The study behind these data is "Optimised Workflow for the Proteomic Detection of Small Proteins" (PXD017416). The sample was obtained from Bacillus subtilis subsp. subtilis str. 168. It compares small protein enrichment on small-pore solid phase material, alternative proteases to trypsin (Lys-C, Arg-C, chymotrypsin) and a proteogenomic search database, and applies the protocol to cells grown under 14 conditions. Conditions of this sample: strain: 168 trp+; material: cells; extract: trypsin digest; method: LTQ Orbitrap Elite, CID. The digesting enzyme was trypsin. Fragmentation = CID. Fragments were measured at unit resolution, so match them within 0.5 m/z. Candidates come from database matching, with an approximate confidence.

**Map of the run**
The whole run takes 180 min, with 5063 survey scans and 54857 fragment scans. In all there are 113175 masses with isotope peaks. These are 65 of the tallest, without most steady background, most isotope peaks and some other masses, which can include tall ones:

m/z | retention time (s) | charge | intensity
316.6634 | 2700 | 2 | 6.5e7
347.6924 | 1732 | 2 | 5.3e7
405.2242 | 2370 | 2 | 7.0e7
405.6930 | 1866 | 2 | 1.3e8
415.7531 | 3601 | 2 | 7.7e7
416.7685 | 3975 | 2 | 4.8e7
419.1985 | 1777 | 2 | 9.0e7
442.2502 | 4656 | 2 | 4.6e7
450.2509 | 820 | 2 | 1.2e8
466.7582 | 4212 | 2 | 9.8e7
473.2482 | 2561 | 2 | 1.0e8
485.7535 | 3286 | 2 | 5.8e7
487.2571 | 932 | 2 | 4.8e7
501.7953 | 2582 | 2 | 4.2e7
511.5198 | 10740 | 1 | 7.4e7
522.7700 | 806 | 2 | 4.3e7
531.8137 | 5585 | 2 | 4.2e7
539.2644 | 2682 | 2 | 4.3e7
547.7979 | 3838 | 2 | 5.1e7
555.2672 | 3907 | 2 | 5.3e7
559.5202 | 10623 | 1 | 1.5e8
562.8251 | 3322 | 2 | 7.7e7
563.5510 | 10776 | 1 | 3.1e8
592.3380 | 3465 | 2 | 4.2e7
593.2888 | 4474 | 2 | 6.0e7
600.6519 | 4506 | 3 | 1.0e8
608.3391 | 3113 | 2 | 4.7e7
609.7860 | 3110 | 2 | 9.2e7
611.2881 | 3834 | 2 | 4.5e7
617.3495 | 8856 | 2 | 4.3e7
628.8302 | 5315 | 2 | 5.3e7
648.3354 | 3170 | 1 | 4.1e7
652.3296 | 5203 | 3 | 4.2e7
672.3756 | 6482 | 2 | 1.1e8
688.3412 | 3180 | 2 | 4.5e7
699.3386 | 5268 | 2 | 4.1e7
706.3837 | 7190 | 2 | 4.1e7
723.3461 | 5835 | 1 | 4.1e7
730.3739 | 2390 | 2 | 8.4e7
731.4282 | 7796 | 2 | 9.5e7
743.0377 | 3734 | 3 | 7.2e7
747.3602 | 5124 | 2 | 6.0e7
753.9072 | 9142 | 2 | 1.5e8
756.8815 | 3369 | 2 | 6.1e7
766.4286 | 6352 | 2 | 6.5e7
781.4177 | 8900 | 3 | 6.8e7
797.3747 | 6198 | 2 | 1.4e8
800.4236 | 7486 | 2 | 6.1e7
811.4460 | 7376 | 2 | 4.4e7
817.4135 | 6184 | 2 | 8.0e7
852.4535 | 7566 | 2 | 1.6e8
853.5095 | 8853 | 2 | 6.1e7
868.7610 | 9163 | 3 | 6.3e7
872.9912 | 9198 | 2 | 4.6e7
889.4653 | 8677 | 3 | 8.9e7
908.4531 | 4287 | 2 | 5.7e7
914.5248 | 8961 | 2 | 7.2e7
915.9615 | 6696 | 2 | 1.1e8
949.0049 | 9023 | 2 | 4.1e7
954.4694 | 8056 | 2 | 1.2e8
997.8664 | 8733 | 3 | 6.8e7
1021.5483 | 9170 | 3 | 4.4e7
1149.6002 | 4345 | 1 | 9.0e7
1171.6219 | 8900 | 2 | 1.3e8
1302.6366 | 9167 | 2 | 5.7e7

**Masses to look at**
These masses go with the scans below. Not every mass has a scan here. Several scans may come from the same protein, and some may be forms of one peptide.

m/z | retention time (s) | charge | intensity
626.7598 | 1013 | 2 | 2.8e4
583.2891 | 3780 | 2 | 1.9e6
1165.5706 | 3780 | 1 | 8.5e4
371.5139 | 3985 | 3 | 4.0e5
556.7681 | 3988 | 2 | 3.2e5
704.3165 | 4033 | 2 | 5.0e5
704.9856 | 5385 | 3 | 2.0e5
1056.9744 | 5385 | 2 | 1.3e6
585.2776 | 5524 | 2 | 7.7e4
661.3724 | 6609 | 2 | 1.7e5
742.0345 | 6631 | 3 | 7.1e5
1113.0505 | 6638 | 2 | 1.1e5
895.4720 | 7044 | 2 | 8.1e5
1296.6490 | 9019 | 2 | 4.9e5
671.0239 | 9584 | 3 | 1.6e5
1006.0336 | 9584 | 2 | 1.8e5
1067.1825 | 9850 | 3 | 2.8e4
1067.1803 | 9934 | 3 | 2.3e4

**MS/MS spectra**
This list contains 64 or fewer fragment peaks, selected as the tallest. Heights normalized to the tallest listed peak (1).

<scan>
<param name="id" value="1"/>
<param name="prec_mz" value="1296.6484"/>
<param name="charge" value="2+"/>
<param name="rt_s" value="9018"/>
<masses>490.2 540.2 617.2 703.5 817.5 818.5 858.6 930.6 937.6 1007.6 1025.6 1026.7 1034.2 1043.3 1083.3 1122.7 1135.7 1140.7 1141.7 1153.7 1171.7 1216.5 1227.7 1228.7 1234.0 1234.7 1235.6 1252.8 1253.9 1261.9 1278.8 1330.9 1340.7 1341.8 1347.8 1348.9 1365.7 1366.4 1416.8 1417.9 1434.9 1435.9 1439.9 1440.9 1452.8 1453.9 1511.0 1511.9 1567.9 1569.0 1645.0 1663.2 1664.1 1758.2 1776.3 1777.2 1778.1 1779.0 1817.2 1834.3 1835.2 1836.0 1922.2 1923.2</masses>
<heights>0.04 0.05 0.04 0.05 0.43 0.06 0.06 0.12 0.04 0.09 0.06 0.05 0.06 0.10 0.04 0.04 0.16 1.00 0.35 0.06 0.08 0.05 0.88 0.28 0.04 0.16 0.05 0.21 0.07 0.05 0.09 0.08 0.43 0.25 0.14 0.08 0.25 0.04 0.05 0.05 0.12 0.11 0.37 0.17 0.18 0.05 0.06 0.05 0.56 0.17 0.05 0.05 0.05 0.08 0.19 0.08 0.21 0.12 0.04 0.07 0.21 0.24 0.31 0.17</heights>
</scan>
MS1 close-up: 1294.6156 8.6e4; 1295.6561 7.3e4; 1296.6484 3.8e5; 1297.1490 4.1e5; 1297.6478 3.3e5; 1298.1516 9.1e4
Match: SYGSIYSGPIGAVLSPLLGGYDDYK
Probability: 0.99
From: Lactate utilization protein B (lutB, O07021)
Fragment matches:
ion	m/z
y10	1140.7
y11	1227.7
y15	1567.9
y12	1340.7
y7	817.5
y13	1439.9
y10 iso1	1141.7
y19	1922.2
y11 iso1	1228.7
y12 iso1	1341.8
b14	1365.7
y18 iso1	1836.0
y18	1835.2
y17	1778.1
b13	1252.8
b18	1776.3
b15	1452.8
y19 iso1	1923.2
y13 iso1	1440.9
y15 iso1	1569.0
b13-H2O	1234.7
b12-H2O	1135.7
b14-H2O	1347.8
b15-H2O	1434.9
y17 iso1	1779.0
y8	930.6
b15-H2O iso1	1435.9
y20++	1043.3
b10-H2O	1007.6
b18-H2O	1758.2
b14-H2O iso1	1348.9
b18 iso1	1777.2
y23++	1171.7
b13 iso1	1253.9
y20-H2O++	1034.2
y7 iso1	818.5
y14	1511.0
b12	1153.7
y14 iso1	1511.9
b13-H2O iso1	1235.6
b17-H2O	1645.0
b15 iso1	1453.9
y5	703.5
y4	540.2
b5-H2O	490.2
y18-H2O	1817.2
y10-H2O	1122.7

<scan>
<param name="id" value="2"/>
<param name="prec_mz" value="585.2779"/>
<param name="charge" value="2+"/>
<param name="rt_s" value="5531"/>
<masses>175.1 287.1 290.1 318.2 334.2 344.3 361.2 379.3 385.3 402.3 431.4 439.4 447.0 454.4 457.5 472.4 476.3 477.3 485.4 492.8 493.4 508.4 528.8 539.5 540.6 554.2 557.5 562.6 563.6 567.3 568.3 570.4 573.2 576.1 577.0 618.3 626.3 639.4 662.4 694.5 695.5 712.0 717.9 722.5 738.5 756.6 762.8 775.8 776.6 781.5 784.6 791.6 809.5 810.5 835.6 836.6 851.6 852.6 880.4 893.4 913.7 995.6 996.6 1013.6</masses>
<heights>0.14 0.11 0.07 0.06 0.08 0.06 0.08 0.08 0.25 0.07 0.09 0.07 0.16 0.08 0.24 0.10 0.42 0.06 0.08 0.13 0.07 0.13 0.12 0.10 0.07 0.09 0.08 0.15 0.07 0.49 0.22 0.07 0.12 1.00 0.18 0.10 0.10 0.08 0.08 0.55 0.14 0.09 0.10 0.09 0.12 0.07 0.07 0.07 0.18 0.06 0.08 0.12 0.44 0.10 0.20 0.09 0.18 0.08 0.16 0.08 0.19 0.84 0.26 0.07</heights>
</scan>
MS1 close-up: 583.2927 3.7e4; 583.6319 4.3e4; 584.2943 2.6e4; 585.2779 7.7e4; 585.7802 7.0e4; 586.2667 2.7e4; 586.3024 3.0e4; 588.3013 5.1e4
Match: (+57.02)-FRDWFADR
Probability: 0.55
Next best: FRD(+57.02)WFADR, 0.10; anything else, 0.35
The site of the modification is ambiguous.
From: Lactate utilization protein B (lutB, O07021), if the peptide is right
Fragment matches for the leading candidate:
ion	m/z
precursor-H2O++	576.1
b7	995.6
y5	694.5
y6	809.5
b3	476.3
b7 iso1	996.6
b6	880.4
y1	175.1
y5 iso1	695.5
y4	508.4
y6 iso1	810.5
b4	662.4
y3 or b2	361.2
y2	290.1
b3 iso1	477.3
a5	781.5

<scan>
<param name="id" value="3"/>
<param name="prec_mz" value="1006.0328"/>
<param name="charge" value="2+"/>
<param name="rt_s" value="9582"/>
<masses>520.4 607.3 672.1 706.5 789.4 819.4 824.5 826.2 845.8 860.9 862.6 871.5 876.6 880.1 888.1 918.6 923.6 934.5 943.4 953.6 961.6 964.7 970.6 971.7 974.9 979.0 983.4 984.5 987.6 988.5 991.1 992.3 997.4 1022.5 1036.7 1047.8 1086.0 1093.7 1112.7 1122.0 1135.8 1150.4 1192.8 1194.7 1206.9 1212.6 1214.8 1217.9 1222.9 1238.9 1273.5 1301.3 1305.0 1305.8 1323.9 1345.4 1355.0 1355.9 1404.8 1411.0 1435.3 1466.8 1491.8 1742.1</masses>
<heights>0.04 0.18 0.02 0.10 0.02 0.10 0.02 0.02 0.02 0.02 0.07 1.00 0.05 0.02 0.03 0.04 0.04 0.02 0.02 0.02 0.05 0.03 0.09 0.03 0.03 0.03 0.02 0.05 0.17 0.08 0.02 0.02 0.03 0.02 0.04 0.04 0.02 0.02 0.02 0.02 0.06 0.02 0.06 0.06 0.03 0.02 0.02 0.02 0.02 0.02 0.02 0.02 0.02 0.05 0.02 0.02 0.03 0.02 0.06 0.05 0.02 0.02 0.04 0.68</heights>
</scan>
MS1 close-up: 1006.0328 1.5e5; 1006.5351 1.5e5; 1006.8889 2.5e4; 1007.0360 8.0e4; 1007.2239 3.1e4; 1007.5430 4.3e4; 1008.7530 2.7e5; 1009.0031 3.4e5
Match: (+57.02)-IVPSFSEFEVLVSMLTR
Probability: 0.75
Next best: anything else, 0.25
From: Lactate utilization protein B (lutB, O07021), if the peptide is right
Fragment matches:
ion	m/z
y15++	871.5
y15	1742.1
y5	607.3
y6	706.5
y7	819.4
b12	1404.8
y10	1194.7
b10	1192.8
y12	1411.0
y9	1047.8
y8	918.6
b13	1491.8
y4	520.4
b8	964.7
y11	1323.9
a7	789.4
b9	1093.7

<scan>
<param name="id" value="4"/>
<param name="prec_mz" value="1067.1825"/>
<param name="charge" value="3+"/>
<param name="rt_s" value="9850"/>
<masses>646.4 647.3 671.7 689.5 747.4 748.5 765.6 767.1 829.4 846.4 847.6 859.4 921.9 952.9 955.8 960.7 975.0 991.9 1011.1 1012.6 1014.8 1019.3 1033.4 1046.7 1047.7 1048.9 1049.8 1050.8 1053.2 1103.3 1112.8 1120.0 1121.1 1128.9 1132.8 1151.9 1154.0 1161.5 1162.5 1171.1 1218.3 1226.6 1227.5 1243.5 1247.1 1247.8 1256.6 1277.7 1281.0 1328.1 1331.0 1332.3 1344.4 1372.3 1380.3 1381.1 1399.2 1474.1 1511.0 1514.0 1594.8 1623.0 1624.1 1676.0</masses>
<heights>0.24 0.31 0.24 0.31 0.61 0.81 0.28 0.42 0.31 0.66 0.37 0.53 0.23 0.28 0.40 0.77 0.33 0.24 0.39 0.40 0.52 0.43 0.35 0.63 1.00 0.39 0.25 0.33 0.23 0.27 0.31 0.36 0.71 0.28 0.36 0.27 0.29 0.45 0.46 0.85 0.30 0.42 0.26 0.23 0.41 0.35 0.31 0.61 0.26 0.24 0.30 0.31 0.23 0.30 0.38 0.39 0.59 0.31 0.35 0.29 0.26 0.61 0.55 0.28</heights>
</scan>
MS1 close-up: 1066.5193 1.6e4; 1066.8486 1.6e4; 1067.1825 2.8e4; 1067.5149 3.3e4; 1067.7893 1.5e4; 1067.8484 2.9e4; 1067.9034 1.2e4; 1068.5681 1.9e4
Match: FLEADIGITGC(+57.02)NFAIADTGSVSLVTNEGNGR picked at isotope +1
Probability: 0.25
Next best: FLEADIGITGC(+57.02)NFAIADTGSVSLVTNEGN(+0.98)GR, 0.25; FLEADIGITGC(+57.02)N(+0.98)FAIADTGSVSLVTNEGNGR, 0.15; FLEADIGITGC(+57.02)NFAIADTGSVSLVTN(+0.98)EGNGR, 0.15; anything else, 0.20
From: Lactate utilization protein B (lutB, O07021), if the peptide is right
Fragment matches for the leading candidate:
ion	m/z
b9	960.7
y8	846.4
y10	1046.7
b15	1623.0
y7	747.4
b15 iso1	1624.1
b8	859.4
b24++	1226.6
b18++	955.8
y22++	1120.0
b6	689.5
b16-H2O	1676.0
y6	646.4

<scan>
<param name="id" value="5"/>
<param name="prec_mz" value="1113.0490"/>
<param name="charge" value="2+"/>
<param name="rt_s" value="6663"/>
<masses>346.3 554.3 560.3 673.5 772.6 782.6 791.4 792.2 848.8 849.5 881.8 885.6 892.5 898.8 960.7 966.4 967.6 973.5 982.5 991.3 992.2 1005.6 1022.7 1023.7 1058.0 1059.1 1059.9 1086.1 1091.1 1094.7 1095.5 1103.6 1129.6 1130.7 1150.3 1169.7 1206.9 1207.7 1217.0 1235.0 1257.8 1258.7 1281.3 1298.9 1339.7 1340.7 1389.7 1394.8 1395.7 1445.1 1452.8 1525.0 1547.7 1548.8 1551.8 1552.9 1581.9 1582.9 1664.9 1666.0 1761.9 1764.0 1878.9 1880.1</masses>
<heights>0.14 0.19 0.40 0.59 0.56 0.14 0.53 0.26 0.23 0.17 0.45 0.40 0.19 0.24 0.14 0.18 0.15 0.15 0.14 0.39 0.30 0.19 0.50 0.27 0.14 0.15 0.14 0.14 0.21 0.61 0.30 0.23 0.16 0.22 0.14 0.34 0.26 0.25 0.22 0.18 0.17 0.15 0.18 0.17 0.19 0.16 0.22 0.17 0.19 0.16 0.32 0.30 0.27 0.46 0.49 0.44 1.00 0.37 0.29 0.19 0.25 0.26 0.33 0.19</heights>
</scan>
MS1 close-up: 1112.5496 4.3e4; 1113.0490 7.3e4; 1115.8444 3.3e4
Match: LEGEVDGPEEFHLVIVDNGR picked at isotope +1
Probability: 0.99
From: Lactate utilization protein B (lutB, O07021)
Fragment matches:
ion	m/z
y14	1581.9
y6	673.5
y7	772.6
y14++	791.4
y9	1022.7
b14	1551.8
b14 iso1	1552.9
y5	560.3
y8	885.6
y14 iso1	1582.9
y10	1169.7
b17	1878.9
b13	1452.8
y13	1525.0
b15	1664.9
y9 iso1	1023.7
b16	1764.0
y16++	898.8
precursor-H2O++	1103.6
b15 iso1	1666.0
b12	1339.7
y9-NH3	1005.6
y11	1298.9
b12 iso1	1340.7
y14-H2O++	782.6
y3	346.3

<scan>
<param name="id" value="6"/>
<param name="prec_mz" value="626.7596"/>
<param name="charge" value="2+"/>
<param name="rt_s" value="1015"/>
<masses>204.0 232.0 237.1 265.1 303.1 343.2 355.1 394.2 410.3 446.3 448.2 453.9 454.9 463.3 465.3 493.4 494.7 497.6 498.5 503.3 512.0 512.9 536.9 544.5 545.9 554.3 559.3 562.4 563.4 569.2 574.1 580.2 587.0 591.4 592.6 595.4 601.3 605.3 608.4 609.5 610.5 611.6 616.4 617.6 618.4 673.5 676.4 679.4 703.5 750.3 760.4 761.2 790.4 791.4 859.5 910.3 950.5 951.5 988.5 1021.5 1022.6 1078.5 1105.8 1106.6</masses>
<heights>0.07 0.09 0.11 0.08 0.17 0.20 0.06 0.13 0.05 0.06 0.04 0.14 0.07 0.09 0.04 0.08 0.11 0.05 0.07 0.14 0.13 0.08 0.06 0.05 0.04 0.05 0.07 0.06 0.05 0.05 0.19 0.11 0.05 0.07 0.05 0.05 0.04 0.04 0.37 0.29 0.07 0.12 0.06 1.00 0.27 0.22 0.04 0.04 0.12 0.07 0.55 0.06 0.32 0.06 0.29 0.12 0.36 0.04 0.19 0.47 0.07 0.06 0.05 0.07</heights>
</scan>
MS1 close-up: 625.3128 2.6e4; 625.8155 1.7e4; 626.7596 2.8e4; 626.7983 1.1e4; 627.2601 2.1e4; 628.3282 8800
Match: C(+57.02)AAC(+57.02)SEAC(+57.02)PVK
Probability: 0.99
From: Lactate utilization protein B (lutB, O07021)
Fragment matches:
ion	m/z
precursor-H2O++	617.6
y9	1021.5
y8	950.5
y7	790.4
y3	343.2
y5	574.1
b3	303.1
y4	503.3
b8	910.3
y6	703.5
b4	463.3
b2	232.0
a2	204.0
b10	1106.6
y9 iso1	1022.6
b7	750.3
a10	1078.5
y7 iso1	791.4
b6	679.4
y8 iso1	951.5

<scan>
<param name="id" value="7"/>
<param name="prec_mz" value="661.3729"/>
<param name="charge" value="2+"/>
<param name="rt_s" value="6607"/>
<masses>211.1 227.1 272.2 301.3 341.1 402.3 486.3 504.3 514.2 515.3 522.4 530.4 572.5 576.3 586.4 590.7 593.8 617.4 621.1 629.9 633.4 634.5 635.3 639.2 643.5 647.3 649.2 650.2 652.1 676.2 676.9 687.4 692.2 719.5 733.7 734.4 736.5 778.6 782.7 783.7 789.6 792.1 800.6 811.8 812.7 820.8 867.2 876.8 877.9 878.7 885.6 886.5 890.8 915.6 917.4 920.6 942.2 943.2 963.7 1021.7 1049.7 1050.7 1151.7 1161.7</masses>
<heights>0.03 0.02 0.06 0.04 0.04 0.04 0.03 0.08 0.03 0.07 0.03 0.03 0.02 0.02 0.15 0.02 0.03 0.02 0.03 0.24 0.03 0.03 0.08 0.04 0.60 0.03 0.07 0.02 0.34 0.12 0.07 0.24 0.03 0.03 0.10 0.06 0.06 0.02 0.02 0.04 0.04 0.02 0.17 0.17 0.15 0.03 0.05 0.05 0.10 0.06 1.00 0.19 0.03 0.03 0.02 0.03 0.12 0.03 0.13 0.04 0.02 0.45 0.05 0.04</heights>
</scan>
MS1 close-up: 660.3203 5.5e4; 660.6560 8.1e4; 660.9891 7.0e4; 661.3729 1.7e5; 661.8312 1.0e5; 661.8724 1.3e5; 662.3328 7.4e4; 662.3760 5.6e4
Match: (+57.02)-LTSYITALTGPK
Probability: 0.80
Next best: anything else, 0.20
From: Lactate utilization protein B (lutB, O07021), if the peptide is right
Fragment matches:
ion	m/z
y10	1050.7
precursor-H2O++	652.1
y7	687.4
y8	800.6
y6	586.4
y9	963.7
b5	635.3
b4-H2O	504.3
y5	515.3
b2	272.2
b6	736.5
y11	1151.7
y3	301.3
b9	1021.7
y4	402.3
b4	522.4
b8	920.6
b5-H2O	617.4
y2-NH3	227.1

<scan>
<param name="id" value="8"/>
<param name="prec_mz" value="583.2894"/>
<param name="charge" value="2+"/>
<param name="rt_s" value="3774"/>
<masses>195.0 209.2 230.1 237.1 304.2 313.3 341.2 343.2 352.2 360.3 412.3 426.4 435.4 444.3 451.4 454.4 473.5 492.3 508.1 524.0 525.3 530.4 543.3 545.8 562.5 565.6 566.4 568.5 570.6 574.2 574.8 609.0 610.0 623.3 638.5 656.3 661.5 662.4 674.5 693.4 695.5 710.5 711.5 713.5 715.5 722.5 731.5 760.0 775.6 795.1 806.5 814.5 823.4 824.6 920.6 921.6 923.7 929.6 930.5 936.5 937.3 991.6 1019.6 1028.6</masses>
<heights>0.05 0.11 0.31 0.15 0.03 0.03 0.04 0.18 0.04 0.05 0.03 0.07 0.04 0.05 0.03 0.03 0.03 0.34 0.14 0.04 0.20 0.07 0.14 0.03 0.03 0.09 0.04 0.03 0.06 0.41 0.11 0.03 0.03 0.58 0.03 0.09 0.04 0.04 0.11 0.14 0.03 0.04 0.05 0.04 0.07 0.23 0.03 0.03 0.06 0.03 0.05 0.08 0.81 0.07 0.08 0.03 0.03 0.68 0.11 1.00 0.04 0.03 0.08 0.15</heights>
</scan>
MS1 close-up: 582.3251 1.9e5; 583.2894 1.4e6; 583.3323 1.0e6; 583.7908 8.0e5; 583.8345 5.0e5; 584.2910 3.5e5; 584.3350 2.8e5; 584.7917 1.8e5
Match: TQITVMGMER
Probability: 0.99
From: Lactate utilization protein B (lutB, O07021)
Fragment matches:
ion	m/z
y8	936.5
y7	823.4
y5	623.3
precursor-H2O++	574.2
y4	492.3
b2	230.1
y6	722.5
b5-H2O	525.3
b3	343.2
b5	543.3
b6	674.5
b6-H2O	656.3
b4-H2O	426.4
y7 iso1	824.6
b4	444.3
y7-NH3	806.5
y3	435.4
b7-H2O	713.5
y7++	412.3
y2	304.2
b9	991.6
b7	731.5

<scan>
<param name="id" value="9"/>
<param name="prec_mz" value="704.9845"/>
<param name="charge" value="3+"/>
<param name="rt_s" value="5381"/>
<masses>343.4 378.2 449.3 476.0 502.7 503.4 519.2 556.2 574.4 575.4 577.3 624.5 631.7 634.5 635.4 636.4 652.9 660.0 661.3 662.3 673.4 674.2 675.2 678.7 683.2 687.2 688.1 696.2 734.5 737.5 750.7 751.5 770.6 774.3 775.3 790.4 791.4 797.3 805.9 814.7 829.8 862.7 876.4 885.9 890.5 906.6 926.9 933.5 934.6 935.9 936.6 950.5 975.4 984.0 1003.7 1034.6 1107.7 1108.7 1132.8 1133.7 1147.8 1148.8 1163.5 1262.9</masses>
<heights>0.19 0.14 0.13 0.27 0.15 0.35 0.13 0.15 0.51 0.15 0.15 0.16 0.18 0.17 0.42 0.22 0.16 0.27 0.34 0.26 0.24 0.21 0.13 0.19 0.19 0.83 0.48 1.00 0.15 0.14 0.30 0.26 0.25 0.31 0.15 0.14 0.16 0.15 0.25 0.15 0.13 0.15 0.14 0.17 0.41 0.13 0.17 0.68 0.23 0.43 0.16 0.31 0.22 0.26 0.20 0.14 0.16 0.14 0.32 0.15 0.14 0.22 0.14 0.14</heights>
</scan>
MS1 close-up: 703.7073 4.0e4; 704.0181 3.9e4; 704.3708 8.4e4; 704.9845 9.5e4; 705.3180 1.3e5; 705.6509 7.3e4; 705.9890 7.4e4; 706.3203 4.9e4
Relative to scan 6, this peptide measures about 860.43 Da heavier. Shared peaks include scan 6's y3, y4, y7 and y8. Moved by the same mass: scan 6's b3 to 1163.5 (b11 here).
Match: ELPYASSLC(+57.02)AAC(+57.02)SEAC(+57.02)PVK
Probability: 0.90
From: Lactate utilization protein B (lutB, O07021)
Fragment matches:
ion	m/z
y5 or b5	574.4
y17++	935.9
y4	503.4
b6	661.3
y8	950.5
y8++	476.0
y14++ or b14++	770.6
y15++ or b15++	805.9
y3	343.4
b16++	885.9
y7	790.4
b11	1163.5

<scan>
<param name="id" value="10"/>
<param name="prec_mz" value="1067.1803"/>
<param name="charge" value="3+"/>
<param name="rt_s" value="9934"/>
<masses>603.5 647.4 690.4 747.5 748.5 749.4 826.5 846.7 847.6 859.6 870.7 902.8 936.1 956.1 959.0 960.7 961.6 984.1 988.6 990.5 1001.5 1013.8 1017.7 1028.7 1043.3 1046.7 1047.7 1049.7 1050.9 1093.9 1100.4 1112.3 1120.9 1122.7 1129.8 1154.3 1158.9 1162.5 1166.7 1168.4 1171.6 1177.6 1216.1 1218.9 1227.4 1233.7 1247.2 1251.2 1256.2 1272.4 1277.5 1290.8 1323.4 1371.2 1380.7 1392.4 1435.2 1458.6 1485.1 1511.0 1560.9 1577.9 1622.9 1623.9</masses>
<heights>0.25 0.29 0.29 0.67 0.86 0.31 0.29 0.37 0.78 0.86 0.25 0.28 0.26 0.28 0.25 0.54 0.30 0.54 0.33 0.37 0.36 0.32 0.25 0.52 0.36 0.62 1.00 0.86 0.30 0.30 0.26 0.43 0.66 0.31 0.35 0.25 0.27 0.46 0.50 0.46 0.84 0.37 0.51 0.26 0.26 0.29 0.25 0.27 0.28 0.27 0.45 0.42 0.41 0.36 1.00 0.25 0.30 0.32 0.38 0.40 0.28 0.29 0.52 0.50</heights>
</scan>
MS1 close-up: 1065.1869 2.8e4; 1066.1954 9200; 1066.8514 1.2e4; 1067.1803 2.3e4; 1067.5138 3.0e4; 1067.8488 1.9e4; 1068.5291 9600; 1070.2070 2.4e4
Match: FLEADIGITGC(+57.02)NFAIADTGSVSLVTNEGN(+0.98)GR
Probability: 0.75
Next best: FLEADIGITGC(+57.02)NFAIADTGSVSLVTN(+0.98)EGNGR, 0.15
The site of the modification is ambiguous.
From: Lactate utilization protein B (lutB, O07021)
Fragment matches for the leading candidate:
ion	m/z
y10	1047.7
b8	859.6
y7	748.5
y8 or b16++	847.6
b22++ or y22++	1120.9
y9 or b9	960.7
b19++	984.1
b15	1622.9
b15 iso1	1623.9
b23-H2O++	1168.4
b25++	1277.5
y13	1290.8
b29++	1485.1
y7 iso1	749.4
y6	647.4
y12	1233.7
y16	1577.9
y16-NH3	1560.9
y25++	1256.2
y24-H2O++	1218.9
b10	1017.7
y25-H2O++	1247.2

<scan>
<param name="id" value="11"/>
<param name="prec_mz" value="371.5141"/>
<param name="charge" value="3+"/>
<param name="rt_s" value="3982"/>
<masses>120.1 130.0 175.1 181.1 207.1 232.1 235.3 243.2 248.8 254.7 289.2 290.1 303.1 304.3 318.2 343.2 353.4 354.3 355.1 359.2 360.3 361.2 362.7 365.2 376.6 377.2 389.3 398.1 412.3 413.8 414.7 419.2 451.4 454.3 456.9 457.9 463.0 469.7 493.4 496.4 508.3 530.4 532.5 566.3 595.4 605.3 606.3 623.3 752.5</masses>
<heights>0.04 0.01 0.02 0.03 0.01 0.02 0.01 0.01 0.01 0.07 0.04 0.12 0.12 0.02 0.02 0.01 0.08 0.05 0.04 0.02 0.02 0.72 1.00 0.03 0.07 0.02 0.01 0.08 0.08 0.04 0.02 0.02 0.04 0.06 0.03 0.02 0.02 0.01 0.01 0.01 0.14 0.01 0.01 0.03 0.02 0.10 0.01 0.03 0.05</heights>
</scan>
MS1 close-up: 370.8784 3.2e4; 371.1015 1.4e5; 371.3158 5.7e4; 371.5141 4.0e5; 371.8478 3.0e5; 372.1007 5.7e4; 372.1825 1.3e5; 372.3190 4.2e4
Match: FRDWFADR
Probability: 0.99
From: Lactate utilization protein B (lutB, O07021)
Fragment matches:
ion	m/z
y3	361.2
y4	508.3
y2	290.1
b4++	303.1
b4	605.3
b6++	412.3
y4++	254.7
b5	752.5
b3	419.2
b4 iso1	606.3

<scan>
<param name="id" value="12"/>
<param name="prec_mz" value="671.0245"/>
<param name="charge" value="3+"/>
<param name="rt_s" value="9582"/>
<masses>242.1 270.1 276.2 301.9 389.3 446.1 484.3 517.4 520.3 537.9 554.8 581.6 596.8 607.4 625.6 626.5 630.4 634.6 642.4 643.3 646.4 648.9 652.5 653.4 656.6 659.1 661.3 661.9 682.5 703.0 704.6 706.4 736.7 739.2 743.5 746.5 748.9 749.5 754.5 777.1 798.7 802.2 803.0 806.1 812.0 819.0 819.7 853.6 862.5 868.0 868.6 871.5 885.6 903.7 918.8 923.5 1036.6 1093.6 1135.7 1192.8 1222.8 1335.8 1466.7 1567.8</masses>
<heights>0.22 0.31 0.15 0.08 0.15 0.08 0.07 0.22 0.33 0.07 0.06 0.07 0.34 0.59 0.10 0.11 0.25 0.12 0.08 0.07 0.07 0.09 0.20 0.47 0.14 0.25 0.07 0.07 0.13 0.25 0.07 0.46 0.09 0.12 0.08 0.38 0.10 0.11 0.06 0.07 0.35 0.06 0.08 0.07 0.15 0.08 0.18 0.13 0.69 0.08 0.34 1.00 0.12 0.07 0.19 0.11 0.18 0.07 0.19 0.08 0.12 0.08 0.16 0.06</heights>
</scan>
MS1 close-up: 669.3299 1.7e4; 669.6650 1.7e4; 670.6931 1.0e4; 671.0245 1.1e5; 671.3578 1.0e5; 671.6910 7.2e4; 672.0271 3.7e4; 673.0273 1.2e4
Match: no peptide assigned

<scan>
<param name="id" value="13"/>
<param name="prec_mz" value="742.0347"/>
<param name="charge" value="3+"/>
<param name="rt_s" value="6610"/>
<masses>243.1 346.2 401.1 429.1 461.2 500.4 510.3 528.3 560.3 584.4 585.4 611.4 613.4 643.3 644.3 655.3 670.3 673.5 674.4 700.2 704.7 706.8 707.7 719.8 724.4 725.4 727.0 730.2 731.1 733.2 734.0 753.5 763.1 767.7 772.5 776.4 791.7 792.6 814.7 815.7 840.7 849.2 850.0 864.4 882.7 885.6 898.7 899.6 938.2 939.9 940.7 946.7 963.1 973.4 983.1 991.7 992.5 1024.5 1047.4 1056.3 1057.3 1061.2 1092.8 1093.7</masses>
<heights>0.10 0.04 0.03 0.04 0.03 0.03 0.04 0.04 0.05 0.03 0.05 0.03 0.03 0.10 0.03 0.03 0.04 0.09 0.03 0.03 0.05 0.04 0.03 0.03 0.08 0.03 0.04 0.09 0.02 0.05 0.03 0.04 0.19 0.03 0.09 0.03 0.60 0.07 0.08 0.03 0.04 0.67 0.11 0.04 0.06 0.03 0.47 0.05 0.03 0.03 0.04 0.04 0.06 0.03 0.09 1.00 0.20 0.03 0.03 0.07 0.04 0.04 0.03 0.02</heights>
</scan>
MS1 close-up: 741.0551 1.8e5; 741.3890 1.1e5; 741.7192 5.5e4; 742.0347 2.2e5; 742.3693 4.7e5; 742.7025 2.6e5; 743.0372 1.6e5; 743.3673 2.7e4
Match: LEGEVDGPEEFHLVIVDNGR
Probability: 0.99
From: Lactate utilization protein B (lutB, O07021)
Fragment matches:
ion	m/z
y18++	991.7
y15++	849.2
y14++	791.7
y16++	898.7
y13++	763.1
b6	643.3
b2	243.1
y7	772.5
y6	673.5
y17++	963.1
y5	560.3
y10++	585.4
b13++	727.0
y3	346.2
b4	429.1
b12++	670.3
y8	885.6
y6 iso1	674.4
b14++	776.4
b6 iso1	644.3
y4	461.2

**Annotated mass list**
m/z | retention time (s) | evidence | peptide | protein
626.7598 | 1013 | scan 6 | C(+57.02)AAC(+57.02)SEAC(+57.02)PVK | lutB
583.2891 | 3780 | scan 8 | TQITVMGMER | lutB
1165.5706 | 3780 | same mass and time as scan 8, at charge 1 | TQITVMGMER | lutB
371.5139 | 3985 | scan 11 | FRDWFADR | lutB
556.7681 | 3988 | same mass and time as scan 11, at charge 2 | FRDWFADR | lutB
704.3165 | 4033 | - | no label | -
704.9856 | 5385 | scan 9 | ELPYASSLC(+57.02)AAC(+57.02)SEAC(+57.02)PVK | lutB
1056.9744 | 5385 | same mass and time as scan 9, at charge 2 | ELPYASSLC(+57.02)AAC(+57.02)SEAC(+57.02)PVK | lutB
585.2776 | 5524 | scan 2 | (+57.02)-FRDWFADR (uncertain) | lutB, if the peptide is right
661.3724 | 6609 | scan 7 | (+57.02)-LTSYITALTGPK (uncertain) | lutB, if the peptide is right
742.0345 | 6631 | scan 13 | LEGEVDGPEEFHLVIVDNGR | lutB
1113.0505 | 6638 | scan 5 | LEGEVDGPEEFHLVIVDNGR picked at isotope +1 | lutB
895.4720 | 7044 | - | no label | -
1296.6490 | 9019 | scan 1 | SYGSIYSGPIGAVLSPLLGGYDDYK | lutB
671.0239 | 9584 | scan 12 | no label | -
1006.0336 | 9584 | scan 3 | (+57.02)-IVPSFSEFEVLVSMLTR (uncertain) | lutB, if the peptide is right
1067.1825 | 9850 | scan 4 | FLEADIGITGC(+57.02)NFAIADTGSVSLVTNEGNGR picked at isotope +1 (only a guess) | lutB, if the peptide is right
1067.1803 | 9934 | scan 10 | FLEADIGITGC(+57.02)NFAIADTGSVSLVTNEGN(+0.98)GR (site uncertain) | lutB

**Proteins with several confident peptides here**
- Scans 1, 5, 6, 8, 9, 10, 11 and 13: 7 peptides of Lactate utilization protein B (lutB, O07021). These scans cover residues 197-227, 235-244, 280-299, 333-376 and 462-469 of its 479 residues. Scans 2, 3, 4 and 7 may belong here too.